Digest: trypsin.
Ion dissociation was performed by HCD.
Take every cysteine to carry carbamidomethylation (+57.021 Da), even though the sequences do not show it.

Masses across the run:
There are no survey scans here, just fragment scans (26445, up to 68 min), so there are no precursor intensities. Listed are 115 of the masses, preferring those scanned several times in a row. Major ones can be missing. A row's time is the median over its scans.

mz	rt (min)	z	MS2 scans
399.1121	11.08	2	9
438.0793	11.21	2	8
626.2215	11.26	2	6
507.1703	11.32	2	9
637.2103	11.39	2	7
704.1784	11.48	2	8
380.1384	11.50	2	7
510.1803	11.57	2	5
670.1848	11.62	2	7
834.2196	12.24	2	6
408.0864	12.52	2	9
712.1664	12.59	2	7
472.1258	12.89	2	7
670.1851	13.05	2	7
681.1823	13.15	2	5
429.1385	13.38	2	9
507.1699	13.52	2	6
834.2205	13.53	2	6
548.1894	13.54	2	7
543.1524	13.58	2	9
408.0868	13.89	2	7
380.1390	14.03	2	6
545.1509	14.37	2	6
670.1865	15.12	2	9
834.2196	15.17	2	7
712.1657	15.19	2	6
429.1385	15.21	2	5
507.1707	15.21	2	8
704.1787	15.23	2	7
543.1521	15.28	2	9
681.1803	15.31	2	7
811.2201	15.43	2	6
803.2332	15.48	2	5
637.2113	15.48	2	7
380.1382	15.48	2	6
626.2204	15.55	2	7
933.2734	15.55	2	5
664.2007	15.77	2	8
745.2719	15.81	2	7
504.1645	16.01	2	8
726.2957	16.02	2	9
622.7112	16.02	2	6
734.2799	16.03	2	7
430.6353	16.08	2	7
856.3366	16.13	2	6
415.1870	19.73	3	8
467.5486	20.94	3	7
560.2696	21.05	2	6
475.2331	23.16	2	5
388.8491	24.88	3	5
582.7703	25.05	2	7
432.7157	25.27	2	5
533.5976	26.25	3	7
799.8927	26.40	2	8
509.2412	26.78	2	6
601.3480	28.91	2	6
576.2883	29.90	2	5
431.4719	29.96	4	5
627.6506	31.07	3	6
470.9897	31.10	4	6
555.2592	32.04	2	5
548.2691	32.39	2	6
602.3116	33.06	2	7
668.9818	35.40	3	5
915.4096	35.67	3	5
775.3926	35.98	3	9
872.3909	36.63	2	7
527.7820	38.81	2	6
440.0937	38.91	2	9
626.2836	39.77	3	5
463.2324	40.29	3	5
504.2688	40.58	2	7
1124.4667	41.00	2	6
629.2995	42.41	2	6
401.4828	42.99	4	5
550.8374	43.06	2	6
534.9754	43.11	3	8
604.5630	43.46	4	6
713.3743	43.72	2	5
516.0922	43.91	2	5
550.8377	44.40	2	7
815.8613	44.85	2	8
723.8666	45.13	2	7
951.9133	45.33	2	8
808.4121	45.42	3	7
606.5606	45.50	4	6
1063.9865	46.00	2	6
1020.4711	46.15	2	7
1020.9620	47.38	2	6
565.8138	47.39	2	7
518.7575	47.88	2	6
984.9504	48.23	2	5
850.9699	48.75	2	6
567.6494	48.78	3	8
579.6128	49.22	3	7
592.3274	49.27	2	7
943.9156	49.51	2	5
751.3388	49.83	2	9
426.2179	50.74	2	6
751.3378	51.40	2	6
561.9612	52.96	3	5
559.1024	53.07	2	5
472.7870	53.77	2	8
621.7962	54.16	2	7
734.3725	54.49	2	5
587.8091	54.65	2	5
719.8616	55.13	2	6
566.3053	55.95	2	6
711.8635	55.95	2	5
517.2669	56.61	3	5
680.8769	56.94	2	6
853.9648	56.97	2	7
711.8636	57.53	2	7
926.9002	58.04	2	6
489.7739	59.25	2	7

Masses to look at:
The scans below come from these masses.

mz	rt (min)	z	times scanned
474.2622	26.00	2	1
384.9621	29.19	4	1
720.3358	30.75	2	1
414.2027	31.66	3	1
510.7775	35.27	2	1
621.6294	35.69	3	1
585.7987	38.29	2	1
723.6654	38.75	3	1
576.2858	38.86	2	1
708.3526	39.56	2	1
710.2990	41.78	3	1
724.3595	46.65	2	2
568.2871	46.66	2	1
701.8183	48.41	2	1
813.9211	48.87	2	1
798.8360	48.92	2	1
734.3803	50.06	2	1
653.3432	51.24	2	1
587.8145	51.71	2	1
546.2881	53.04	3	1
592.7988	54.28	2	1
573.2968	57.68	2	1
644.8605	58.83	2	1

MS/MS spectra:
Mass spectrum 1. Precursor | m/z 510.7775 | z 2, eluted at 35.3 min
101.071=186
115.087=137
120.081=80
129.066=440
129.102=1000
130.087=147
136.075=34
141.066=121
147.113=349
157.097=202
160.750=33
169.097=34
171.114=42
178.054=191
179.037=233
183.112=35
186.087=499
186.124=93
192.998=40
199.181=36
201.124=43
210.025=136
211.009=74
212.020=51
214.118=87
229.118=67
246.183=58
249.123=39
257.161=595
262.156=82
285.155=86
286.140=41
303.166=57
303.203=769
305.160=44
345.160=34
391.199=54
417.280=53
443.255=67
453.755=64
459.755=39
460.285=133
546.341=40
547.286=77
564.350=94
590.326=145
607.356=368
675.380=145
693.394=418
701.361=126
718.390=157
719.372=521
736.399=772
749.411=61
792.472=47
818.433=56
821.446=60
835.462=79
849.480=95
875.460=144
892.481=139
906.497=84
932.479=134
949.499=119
Ion assignments: 147.113: y1 | 246.183: y2 | 303.203: y3 | 460.285: y4 | 607.356: y5 | 736.399: y6 | 835.462: y7 | 892.481: y8 | 949.499: y9 | 129.066: b2 | 186.087: b3 | 285.155: b4 | 129.102: y1-H2O | 130.087: y1-NH3 | 443.255: y4-NH3 | 590.326: y5-NH3 | 718.390: y6-H2O | 719.372: y6-NH3 | 818.433: y7-NH3 | 875.460: y8-NH3 | 932.479: y9-NH3 | 101.071: a2 | 257.161: a4 | 157.097: int(GV) | 201.124: int(VE-CO) | 214.118: int(GGV) | 229.118: int(VE) | 286.140: int(GVE) | 305.160: int(FR[Deamidated]) | 120.081: immonium F
Leading candidate: AGGVEFR[Deamidated]GVK
Posterior probability: 0.90
Lower-ranked matches: nothing close

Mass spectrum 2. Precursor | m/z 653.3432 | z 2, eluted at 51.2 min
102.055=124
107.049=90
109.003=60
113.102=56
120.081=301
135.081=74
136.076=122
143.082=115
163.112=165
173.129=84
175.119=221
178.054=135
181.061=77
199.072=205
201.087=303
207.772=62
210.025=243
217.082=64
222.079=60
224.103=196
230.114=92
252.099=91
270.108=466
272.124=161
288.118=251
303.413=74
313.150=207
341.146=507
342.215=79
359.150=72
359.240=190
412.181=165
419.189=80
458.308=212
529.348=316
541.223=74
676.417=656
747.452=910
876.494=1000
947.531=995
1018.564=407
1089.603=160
Ion assignments: 175.119: y1 | 359.240: y3 | 458.308: y4 | 529.348: y5 | 676.417: y6 | 747.452: y7 | 876.494: y8 | 947.531: y9 | 1018.564: y10 | 1089.603: y11 | 217.082: b2 | 288.118: b3 | 342.215: y3-NH3 | 199.072: b2-H2O | 270.108: b3-H2O | 341.146: b4-H2O | 412.181: b5-H2O | 541.223: b6-H2O | 102.055: a1 | 143.082: int(AA) | 201.087: int(AE) | 230.114: int(SAA) | 272.124: int(AAE) | 419.189: int(AEAF) | 120.081: immonium F
Leading candidate: ESAAAEAFAVALR
Posterior probability: 0.99
Lower-ranked matches: nothing close

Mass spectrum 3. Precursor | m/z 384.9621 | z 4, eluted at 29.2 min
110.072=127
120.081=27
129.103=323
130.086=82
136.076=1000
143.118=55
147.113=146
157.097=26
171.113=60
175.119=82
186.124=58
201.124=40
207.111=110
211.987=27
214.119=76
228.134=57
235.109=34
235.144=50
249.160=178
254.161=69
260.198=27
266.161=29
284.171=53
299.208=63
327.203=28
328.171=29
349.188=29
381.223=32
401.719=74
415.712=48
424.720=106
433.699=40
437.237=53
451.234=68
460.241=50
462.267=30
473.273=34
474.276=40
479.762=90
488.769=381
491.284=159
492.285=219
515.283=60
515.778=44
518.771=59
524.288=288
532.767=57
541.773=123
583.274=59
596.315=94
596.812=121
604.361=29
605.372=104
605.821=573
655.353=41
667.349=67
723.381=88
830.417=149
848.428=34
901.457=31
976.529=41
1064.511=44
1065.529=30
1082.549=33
Ion assignments: 147.113: y1 | 284.171: y2 | 381.223: y3 | 723.381: y7 | 976.529: y9 | 488.769: y9++ | 524.288: y10++ | 605.821: y11++ | 655.353: y12++ | 437.237: y12+++ | 171.113: b2 | 228.134: b3 | 327.203: b4 | 129.103: y1-H2O | 130.086: y1-NH3 | 266.161: y2-H2O | 479.762: y9-H2O++ | 515.283: y10-H2O++ | 515.778: y10-NH3++ | 596.812: y11-H2O++ | 1082.549: b11-NH3 | 143.118: a2 | 299.208: a4 | 157.097: int(GV) | 207.111: int(YA-CO) | 214.119: int(GGV) | 235.109: int(YA) | 254.161: int(PR) | 596.315: int(PRPSTG) | 110.072: immonium H | 136.076: immonium Y
Leading candidate: LGGVYAPRPSTGPHK
Posterior probability: 0.99
Lower-ranked matches: nothing close

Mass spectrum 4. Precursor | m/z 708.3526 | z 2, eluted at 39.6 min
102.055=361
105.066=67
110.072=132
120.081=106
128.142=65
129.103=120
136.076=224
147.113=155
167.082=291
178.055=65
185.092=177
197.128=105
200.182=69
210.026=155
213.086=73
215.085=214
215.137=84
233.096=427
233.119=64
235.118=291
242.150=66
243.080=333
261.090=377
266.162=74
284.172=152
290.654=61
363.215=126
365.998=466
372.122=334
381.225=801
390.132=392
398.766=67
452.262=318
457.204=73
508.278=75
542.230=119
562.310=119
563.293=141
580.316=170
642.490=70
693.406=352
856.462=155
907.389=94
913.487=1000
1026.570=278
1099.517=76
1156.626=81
Ion assignments: 147.113: y1 | 284.172: y2 | 381.225: y3 | 452.262: y4 | 580.316: y5 | 693.406: y6 | 856.462: y7 | 913.487: y8 | 1026.570: y9 | 261.090: b2 | 390.132: b3 | 129.103: y1-H2O | 266.162: y2-H2O | 363.215: y3-H2O | 563.293: y5-NH3 | 243.080: b2-H2O | 372.122: b3-H2O | 542.230: b5-H2O | 102.055: a1 | 233.096: a2 | 235.118: int(PH) | 242.150: int(IQ) | 110.072: immonium H | 136.076: immonium Y
Leading candidate: EMEIGYIQAPHK
Posterior probability: 0.99
Lower-ranked matches: nothing close

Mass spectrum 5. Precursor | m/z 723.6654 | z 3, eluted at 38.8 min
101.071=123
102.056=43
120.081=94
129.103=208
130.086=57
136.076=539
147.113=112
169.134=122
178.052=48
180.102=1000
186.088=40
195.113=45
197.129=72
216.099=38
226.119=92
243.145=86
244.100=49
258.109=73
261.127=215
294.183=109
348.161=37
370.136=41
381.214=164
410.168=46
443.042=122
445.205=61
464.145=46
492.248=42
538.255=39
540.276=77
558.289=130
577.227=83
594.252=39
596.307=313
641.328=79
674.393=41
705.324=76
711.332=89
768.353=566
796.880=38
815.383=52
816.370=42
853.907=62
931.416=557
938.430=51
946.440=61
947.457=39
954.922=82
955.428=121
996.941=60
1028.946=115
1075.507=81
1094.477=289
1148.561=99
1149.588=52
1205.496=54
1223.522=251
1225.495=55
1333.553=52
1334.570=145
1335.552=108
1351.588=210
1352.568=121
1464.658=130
Ion assignments: 147.113: y1 | 294.183: y2 | 381.214: y3 | 596.307: y5 | 711.332: y6 | 768.353: y7 | 931.416: y8 | 1094.477: y9 | 1223.522: y10 | 1351.588: y11 | 1464.658: y12 | 796.880: y13++ | 853.907: y14++ | 954.922: y16++ | 261.127: b2 | 348.161: b3 | 577.227: b5 | 705.324: b6 | 1075.507: b9 | 538.255: b9++ | 129.103: y1-H2O | 130.086: y1-NH3 | 492.248: y4-NH3 | 1205.496: y10-H2O | 1333.553: y11-H2O | 1334.570: y11-NH3 | 197.129: b2-CH4SO | 641.328: b6-CH4SO | 216.099: int(SQ) | 243.145: int(NK) | 258.109: int(QE) | 445.205: int(SDNK) | 464.145: int(M[Oxidation]SDN) | 101.071: immonium Q | 102.056: immonium E | 120.081: immonium F | 136.076: immonium Y | 955.428: y16++ iso1
Leading candidate: IM[Oxidation]SDNKIQEYYGDSQSFK
Posterior probability: 0.99
Lower-ranked matches: nothing close

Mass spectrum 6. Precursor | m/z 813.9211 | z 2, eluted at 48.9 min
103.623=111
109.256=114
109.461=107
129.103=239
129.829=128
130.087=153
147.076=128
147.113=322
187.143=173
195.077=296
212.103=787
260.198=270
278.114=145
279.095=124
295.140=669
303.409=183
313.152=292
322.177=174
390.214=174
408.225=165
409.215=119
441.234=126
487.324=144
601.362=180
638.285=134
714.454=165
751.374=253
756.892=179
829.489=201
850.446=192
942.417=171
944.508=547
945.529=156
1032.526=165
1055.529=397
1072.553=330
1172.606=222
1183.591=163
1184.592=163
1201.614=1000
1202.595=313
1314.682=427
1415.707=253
Ion assignments: 147.113: y1 | 260.198: y2 | 487.324: y4 | 601.362: y5 | 714.454: y6 | 829.489: y7 | 944.508: y8 | 1072.553: y9 | 1201.614: y10 | 1314.682: y11 | 756.892: y13++ | 212.103: b2 | 313.152: b3 | 129.103: y1-H2O | 130.087: y1-NH3 | 1055.529: y9-NH3 | 1183.591: y10-H2O | 1184.592: y10-NH3 | 195.077: b2-NH3 | 295.140: b3-H2O | 408.225: b4-H2O | 409.215: b4-NH3 | 441.234: int(PTLE)
Leading candidate: NPTLEQDDINNILK
Posterior probability: 0.99
Lower-ranked matches: nothing close

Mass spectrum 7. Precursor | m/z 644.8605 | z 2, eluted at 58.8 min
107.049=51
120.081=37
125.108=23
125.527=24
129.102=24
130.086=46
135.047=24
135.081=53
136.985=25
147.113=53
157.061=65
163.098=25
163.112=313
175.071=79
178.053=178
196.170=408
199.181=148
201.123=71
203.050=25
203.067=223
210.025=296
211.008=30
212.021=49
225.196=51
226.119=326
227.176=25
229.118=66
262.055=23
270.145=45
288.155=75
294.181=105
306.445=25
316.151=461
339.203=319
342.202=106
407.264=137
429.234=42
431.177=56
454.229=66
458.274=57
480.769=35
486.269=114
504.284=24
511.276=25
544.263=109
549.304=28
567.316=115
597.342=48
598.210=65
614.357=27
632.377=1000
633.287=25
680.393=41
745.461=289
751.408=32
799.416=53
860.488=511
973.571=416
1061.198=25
Ion assignments: 147.113: y1 | 294.181: y2 | 407.264: y3 | 632.377: y5 | 745.461: y6 | 860.488: y7 | 973.571: y8 | 203.067: b2 | 316.151: b3 | 429.234: b4 | 544.263: b5 | 129.102: y1-H2O | 130.086: y1-NH3 | 175.071: a2 | 288.155: a3 | 199.181: int(II-CO) | 201.123: int(DI-CO) | 226.119: int(PQ) | 227.176: int(II) | 229.118: int(DI) | 339.203: int(IPQ) | 342.202: int(DII) | 454.229: int(DIPQ) | 486.269: int(PQLF) | 120.081: immonium F
Leading candidate: SDIIDIPQLFK
Posterior probability: 0.99
Lower-ranked matches: nothing close

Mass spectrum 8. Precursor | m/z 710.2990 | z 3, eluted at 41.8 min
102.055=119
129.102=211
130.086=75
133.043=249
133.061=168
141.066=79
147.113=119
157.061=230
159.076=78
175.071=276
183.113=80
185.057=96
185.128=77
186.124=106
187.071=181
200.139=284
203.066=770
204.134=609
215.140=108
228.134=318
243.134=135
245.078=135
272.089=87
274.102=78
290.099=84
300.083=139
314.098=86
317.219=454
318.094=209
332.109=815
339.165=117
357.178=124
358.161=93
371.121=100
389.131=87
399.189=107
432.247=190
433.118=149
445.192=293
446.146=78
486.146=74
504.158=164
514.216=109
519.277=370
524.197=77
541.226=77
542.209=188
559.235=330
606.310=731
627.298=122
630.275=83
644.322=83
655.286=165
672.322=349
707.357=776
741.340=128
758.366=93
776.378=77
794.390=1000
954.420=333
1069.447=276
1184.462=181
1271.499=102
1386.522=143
Ion assignments: 147.113: y1 | 204.134: y2 | 317.219: y3 | 432.247: y4 | 519.277: y5 | 606.310: y6 | 707.357: y7 | 794.390: y8 | 954.420: y9 | 1069.447: y10 | 1271.499: y12 | 1386.522: y13 | 203.066: b2 | 332.109: b3 | 445.192: b4 | 559.235: b5 | 672.322: b6 | 129.102: y1-H2O | 130.086: y1-NH3 | 186.124: y2-H2O | 776.378: y8-H2O | 185.057: b2-H2O | 314.098: b3-H2O | 541.226: b5-H2O | 542.209: b5-NH3 | 175.071: a2 | 644.322: a6 | 159.076: int(AD-CO) | 185.128: int(IA) | 187.071: int(AD) | 200.139: int(LN-CO) | 215.140: int(EL-CO) | 228.134: int(LN) | 243.134: int(EL) | 245.078: int(DE) | 272.089: int(SSD-H2O) | 274.102: int(ADS) | 290.099: int(SSD) | 300.083: int(DSD-H2O) | 318.094: int(DSD) | 339.165: int(ELN-H2O) | 357.178: int(ELN) | 358.161: int(DEL) | 389.131: int(ADSD) | 433.118: int(DSDD) | 102.055: immonium E | 133.043: immonium C(cam)
Leading candidate: SDELNIADSDDCSTSSDLGK
Posterior probability: 0.99
Lower-ranked matches: nothing close

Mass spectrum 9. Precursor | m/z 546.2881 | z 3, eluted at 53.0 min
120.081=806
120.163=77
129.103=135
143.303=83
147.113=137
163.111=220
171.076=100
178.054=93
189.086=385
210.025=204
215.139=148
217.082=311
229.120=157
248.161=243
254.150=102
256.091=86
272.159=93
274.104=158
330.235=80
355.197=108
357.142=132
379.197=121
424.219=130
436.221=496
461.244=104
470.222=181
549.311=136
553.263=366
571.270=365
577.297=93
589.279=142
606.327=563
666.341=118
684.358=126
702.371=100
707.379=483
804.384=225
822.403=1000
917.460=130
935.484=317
Ion assignments: 147.113: y1 | 248.161: y2 | 379.197: y3 | 436.221: y4 | 549.311: y5 | 606.327: y6 | 707.379: y7 | 822.403: y8 | 935.484: y9 | 217.082: b2 | 274.104: b3 | 589.279: b6 | 702.371: b7 | 129.103: y1-H2O | 804.384: y8-H2O | 917.460: y9-H2O | 256.091: b3-H2O | 357.142: b4-H2O | 470.222: b5-H2O | 571.270: b6-H2O | 684.358: b7-H2O | 189.086: a2 | 215.139: int(TL) | 229.120: int(ID) | 254.150: int(GTL-H2O) | 272.159: int(GTL)
Leading candidate: SEGTLTIIDTGIGMTK
Posterior probability: 0.99
Lower-ranked matches: nothing close

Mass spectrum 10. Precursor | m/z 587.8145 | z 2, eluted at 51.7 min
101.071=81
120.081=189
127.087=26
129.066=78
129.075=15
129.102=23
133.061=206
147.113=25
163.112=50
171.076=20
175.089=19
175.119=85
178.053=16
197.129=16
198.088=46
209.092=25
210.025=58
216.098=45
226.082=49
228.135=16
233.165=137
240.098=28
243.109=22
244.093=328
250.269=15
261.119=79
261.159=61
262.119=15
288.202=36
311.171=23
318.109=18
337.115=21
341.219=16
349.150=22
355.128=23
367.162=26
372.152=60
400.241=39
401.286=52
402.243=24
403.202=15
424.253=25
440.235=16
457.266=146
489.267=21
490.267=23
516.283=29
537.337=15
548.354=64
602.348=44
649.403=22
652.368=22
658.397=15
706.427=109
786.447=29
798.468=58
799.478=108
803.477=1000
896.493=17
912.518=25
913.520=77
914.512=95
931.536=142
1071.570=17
Ion assignments: 175.119: y1 | 288.202: y2 | 401.286: y3 | 548.354: y4 | 649.403: y5 | 706.427: y6 | 803.477: y7 | 402.243: y7++ | 931.536: y8 | 244.093: b2 | 372.152: b3 | 786.447: y7-NH3 | 913.520: y8-H2O | 914.512: y8-NH3 | 457.266: y8-H2O++ | 226.082: b2-H2O | 355.128: b3-NH3 | 216.098: a2 | 516.283: int(PGTFL) | 101.071: immonium Q | 120.081: immonium F
Leading candidate: DQQPGTFLLR
Posterior probability: 0.99
Lower-ranked matches: nothing close
Probably mixed in: LFNPVLNLDK, charge 2, m/z 586.84; its peaks: 147.113: y1 | 261.159: b2 | 489.267: y4 | 602.348: y5 | 798.468: y7 | 912.518: y8

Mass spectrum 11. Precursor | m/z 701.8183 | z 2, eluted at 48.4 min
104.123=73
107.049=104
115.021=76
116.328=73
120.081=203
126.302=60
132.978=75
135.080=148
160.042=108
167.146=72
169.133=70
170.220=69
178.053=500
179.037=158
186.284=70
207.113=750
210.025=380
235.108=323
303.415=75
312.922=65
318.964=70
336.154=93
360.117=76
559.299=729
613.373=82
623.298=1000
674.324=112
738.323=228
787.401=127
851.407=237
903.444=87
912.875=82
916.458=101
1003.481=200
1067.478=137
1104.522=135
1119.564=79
Ion assignments: 623.298: y5 | 738.323: y6 | 851.407: y7 | 1067.478: y9 | 235.108: b2 | 336.154: b3 | 559.299: y5-CH4SO | 674.324: y6-CH4SO | 1003.481: y9-CH4SO | 207.113: a2 | 120.081: immonium F
Leading candidate: SFTSELDPM[Oxidation]FGR
Posterior probability: 0.90
Lower-ranked matches: nothing close

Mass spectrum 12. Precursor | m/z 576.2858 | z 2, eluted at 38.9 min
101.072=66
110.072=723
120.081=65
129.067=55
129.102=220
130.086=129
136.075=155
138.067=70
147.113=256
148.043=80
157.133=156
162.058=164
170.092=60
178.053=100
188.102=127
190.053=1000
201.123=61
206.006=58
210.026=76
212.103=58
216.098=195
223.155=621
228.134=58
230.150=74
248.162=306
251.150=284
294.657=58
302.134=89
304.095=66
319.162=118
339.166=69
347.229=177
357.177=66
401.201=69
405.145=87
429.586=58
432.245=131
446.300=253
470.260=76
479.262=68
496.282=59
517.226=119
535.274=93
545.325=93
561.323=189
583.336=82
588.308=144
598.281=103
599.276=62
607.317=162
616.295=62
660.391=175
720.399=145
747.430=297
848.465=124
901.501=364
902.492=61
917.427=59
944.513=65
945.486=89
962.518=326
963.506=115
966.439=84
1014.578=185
Ion assignments: 147.113: y1 | 248.162: y2 | 347.229: y3 | 446.300: y4 | 561.323: y5 | 660.391: y6 | 747.430: y7 | 848.465: y8 | 962.518: y9 | 190.053: b1 | 304.095: b2 | 405.145: b3 | 129.102: y1-H2O | 130.086: y1-NH3 | 230.150: y2-H2O | 944.513: y9-H2O | 945.486: y9-NH3 | 162.058: a1 | 302.134: int(SVD) | 401.201: int(SVDV)
Leading candidate: [Acetyl]-M[Oxidation]NTSVDVVTK
Posterior probability: 0.99
Lower-ranked matches: nothing close
Probably mixed in: HIEVQLLGDK, charge 2, m/z 576.33; its peaks: 251.150: b2 | 319.162: y3 | 432.245: y4 | 479.262: b4 | 607.317: b5 | 901.501: y8 | 1014.578: y9

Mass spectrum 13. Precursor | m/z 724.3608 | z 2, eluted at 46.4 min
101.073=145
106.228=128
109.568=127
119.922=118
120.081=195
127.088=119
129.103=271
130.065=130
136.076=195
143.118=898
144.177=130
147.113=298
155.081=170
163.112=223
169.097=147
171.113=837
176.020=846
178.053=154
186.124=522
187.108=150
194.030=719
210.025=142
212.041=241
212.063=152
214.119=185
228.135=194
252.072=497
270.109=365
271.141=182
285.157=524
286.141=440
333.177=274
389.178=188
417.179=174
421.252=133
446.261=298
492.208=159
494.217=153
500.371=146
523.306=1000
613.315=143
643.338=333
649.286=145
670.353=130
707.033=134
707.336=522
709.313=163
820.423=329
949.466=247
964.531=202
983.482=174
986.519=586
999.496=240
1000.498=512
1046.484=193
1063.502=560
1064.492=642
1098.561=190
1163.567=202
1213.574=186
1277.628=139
Ion assignments: 147.113: y1 | 333.177: y3 | 446.261: y4 | 707.336: y6 | 820.423: y7 | 949.466: y8 | 1064.492: y9 | 1163.567: y10 | 171.113: b2 | 285.157: b3 | 129.103: y1-H2O | 643.338: y6-CH4SO | 1000.498: y9-CH4SO | 1046.484: y9-H2O | 143.118: a2
Leading candidate: GLNVDQ[Deamidated]LNM[Oxidation]LGEK
Posterior probability: 0.95
Lower-ranked matches: nothing close

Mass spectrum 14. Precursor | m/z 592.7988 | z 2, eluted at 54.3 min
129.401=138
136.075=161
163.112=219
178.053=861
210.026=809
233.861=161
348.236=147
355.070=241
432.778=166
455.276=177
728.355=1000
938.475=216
Ion assignments: none made
Leading candidate: unidentified

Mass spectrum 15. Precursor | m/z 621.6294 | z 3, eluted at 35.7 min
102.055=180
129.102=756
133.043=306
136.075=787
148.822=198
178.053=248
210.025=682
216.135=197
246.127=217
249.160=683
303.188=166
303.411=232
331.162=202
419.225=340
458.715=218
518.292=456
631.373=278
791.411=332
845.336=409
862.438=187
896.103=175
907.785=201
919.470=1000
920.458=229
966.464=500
Ion assignments: 419.225: y4 | 518.292: y5 | 631.373: y6 | 791.411: y7 | 862.438: y8 | 919.470: y9 | 216.135: b2 | 331.162: b3 | 845.336: b7 | 129.102: y1-H2O | 102.055: immonium E | 133.043: immonium C(cam)
Leading candidate: SKDPECQVGACIVNSAK
Posterior probability: 0.99
Lower-ranked matches: nothing close

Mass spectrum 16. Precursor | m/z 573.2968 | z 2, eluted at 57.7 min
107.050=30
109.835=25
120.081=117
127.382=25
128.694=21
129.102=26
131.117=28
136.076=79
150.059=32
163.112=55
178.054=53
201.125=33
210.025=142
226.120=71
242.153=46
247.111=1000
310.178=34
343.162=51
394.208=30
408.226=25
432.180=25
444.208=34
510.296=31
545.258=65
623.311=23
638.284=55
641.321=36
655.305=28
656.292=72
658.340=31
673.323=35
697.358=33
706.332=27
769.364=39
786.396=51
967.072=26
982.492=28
Ion assignments: 150.059: y1 | 247.111: y2 | 242.153: b2 | 673.323: b6 | 786.396: b7 | 655.305: b6-H2O | 656.292: b6-NH3 | 769.364: b7-NH3 | 343.162: int(DNL) | 444.208: int(TDNL)
Leading candidate: LQTTDNLLPM
Posterior probability: 0.99
Lower-ranked matches: nothing close

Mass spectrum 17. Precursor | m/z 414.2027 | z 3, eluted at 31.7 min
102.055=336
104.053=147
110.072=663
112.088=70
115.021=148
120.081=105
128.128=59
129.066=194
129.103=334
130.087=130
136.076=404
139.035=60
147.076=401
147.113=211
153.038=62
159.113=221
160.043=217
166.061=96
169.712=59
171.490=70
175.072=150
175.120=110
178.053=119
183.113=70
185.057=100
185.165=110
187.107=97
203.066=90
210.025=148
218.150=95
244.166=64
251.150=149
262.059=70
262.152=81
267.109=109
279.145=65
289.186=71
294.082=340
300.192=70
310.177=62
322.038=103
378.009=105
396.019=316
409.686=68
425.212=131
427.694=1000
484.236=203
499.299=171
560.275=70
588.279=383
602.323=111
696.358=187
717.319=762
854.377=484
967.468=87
Ion assignments: 175.120: y1 | 262.152: y2 | 425.212: y3 | 588.279: y4 | 717.319: y5 | 854.377: y6 | 427.694: y6++ | 967.468: y7 | 484.236: y7++ | 175.072: b2 | 147.076: a2 | 159.113: int(SV-CO) | 187.107: int(SV) | 251.150: int(IH) | 267.109: int(HE) | 300.192: int(SVI) | 102.055: immonium E | 110.072: immonium H | 112.088: immonium R-NH3 | 136.076: immonium Y
Leading candidate: SSVIHEYYSR
Posterior probability: 0.99
Lower-ranked matches: nothing close

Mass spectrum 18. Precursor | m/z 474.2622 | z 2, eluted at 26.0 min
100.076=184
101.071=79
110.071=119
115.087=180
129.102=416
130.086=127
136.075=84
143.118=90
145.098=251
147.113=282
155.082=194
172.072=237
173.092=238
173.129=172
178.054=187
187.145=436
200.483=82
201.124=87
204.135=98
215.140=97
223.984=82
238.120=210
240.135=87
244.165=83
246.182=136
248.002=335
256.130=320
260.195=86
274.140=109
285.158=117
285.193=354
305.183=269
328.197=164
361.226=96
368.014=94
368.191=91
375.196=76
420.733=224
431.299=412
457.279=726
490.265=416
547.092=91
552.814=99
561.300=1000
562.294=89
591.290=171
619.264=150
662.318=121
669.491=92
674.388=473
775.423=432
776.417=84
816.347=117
Ion assignments: 147.113: y1 | 204.135: y2 | 305.183: y3 | 490.265: y5 | 561.300: y6 | 674.388: y7 | 775.423: y8 | 173.092: b2 | 274.140: b3 | 129.102: y1-H2O | 130.086: y1-NH3 | 155.082: b2-H2O | 256.130: b3-H2O | 145.098: a2 | 101.071: immonium Q
Leading candidate: ATTLAGQTGK
Posterior probability: 0.99
Lower-ranked matches: nothing close

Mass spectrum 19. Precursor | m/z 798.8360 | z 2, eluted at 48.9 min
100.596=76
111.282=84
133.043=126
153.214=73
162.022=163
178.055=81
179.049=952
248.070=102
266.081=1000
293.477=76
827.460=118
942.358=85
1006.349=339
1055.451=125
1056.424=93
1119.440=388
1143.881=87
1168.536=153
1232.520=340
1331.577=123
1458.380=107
Ion assignments: 179.049: y1 | 266.081: y2 | 1006.349: b8 | 1119.440: b9 | 1232.520: b10 | 1331.577: b11 | 248.070: y2-H2O | 942.358: b8-CH4SO | 133.043: immonium C(cam)
Leading candidate: DM[Oxidation]TQFDHDIIVSC
Posterior probability: 0.90
Lower-ranked matches: nothing close

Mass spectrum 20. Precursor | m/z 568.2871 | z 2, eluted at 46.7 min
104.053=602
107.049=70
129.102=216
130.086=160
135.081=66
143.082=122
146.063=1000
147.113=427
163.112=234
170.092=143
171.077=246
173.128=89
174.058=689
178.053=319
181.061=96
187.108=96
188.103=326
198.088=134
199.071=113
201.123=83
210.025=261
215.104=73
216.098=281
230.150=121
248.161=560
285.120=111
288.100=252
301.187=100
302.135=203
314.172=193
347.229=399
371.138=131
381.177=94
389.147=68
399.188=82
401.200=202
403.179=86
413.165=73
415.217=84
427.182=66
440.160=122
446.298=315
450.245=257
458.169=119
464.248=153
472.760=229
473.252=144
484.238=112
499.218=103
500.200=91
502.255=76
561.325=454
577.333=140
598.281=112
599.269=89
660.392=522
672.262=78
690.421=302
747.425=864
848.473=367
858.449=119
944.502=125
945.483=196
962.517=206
Relative to scan 12, the neutral mass is about 16.00 Da lighter. Recurring here: that scan's y2, y3, y4, y5, y6, y7, y8 and y9. Moved by the same mass: that scan's b1 to 174.058, b2 to 288.100, b3 to 389.147.
Ion assignments: 147.113: y1 | 248.161: y2 | 347.229: y3 | 446.298: y4 | 561.325: y5 | 660.392: y6 | 747.425: y7 | 848.473: y8 | 962.517: y9 | 174.058: b1 | 288.100: b2 | 389.147: b3 | 129.102: y1-H2O | 130.086: y1-NH3 | 230.150: y2-H2O | 944.502: y9-H2O | 945.483: y9-NH3 | 472.760: y9-H2O++ | 473.252: y9-NH3++ | 371.138: b3-H2O | 458.169: b4-H2O | 672.262: b6-H2O | 146.063: a1 | 173.128: int(VT-CO) | 187.108: int(SV) | 188.103: int(NT-CO) | 198.088: int(NT-H2O) | 201.123: int(VT) | 215.104: int(VD) | 216.098: int(NT) | 302.135: int(SVD) | 314.172: int(VDV) | 401.200: int(SVDV) | 415.217: int(DVVT) | 104.053: immonium M
Leading candidate: [Acetyl]-MNTSVDVVTK
Posterior probability: 0.99
Lower-ranked matches: nothing close

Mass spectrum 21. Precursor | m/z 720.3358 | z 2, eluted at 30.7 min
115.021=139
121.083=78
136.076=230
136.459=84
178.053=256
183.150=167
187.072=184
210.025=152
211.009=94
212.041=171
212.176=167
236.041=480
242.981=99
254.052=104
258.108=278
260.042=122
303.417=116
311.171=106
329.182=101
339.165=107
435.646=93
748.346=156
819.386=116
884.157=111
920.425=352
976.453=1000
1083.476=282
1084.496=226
Ion assignments: 748.346: y7 | 819.386: y8 | 920.425: y9 | 1083.476: y10 | 187.072: b2 | 258.108: b3 | 339.165: b4-H2O | 136.076: immonium Y
Leading candidate: EGAVYTAETAQGDK
Posterior probability: 0.90
Lower-ranked matches: nothing close

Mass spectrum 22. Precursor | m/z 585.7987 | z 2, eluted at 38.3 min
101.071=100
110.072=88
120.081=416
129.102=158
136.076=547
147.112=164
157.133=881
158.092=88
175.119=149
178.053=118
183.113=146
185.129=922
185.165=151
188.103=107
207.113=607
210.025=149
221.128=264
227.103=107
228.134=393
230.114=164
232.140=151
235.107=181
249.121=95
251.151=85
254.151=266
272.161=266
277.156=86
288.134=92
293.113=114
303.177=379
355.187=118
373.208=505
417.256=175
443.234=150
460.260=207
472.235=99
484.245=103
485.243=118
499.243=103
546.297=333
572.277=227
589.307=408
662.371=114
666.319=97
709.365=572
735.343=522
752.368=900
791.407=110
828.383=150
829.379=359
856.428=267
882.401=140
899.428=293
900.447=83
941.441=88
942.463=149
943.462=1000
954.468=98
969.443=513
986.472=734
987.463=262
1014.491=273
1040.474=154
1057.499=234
Ion assignments: 175.119: y1 | 232.140: y2 | 303.177: y3 | 460.260: y4 | 589.307: y5 | 752.368: y6 | 899.428: y7 | 986.472: y8 | 1057.499: y9 | 185.129: b2 | 272.161: b3 | 158.092: y1-NH3 | 443.234: y4-NH3 | 572.277: y5-NH3 | 735.343: y6-NH3 | 882.401: y7-NH3 | 969.443: y8-NH3 | 1040.474: y9-NH3 | 254.151: b3-H2O | 157.133: a2 | 207.113: int(SF-CO) | 235.107: int(SF) | 293.113: int(YE) | 120.081: immonium F | 136.076: immonium Y
Leading candidate: LASFYER[Deamidated]AGR
Posterior probability: 0.90
Lower-ranked matches: nothing close

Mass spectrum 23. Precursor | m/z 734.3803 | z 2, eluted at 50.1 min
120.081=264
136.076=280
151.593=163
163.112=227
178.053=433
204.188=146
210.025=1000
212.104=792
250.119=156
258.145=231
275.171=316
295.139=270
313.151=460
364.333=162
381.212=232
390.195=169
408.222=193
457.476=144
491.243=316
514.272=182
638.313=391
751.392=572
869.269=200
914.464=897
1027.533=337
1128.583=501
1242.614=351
Ion assignments: 275.171: y2 | 390.195: y3 | 491.243: y4 | 638.313: y5 | 751.392: y6 | 914.464: y7 | 1027.533: y8 | 514.272: y8++ | 1128.583: y9 | 1242.614: y10 | 258.145: y2-NH3 | 120.081: immonium F | 136.076: immonium Y
Leading candidate: GAPNTLYLFTDQK
Posterior probability: 0.99
Lower-ranked matches: nothing close

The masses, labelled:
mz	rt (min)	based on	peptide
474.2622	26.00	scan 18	ATTLAGQTGK
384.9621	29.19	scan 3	LGGVYAPRPSTGPHK
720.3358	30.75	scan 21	EGAVYTAETAQGDK
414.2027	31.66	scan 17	SSVIHEYYSR
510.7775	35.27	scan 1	AGGVEFR[Deamidated]GVK
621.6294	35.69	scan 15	SKDPECQVGACIVNSAK
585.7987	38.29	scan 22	LASFYER[Deamidated]AGR
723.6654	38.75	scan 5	IM[Oxidation]SDNKIQEYYGDSQSFK
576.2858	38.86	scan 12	[Acetyl]-M[Oxidation]NTSVDVVTK
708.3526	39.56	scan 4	EMEIGYIQAPHK
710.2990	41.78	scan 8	SDELNIADSDDCSTSSDLGK
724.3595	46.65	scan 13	GLNVDQ[Deamidated]LNM[Oxidation]LGEK
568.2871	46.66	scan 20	[Acetyl]-MNTSVDVVTK
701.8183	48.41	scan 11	SFTSELDPM[Oxidation]FGR
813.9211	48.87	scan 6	NPTLEQDDINNILK
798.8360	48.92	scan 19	DM[Oxidation]TQFDHDIIVSC
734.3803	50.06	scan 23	GAPNTLYLFTDQK
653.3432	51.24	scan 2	ESAAAEAFAVALR
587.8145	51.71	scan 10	DQQPGTFLLR
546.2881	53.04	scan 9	SEGTLTIIDTGIGMTK
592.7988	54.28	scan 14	unlabelled
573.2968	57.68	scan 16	LQTTDNLLPM
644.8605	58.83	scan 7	SDIIDIPQLFK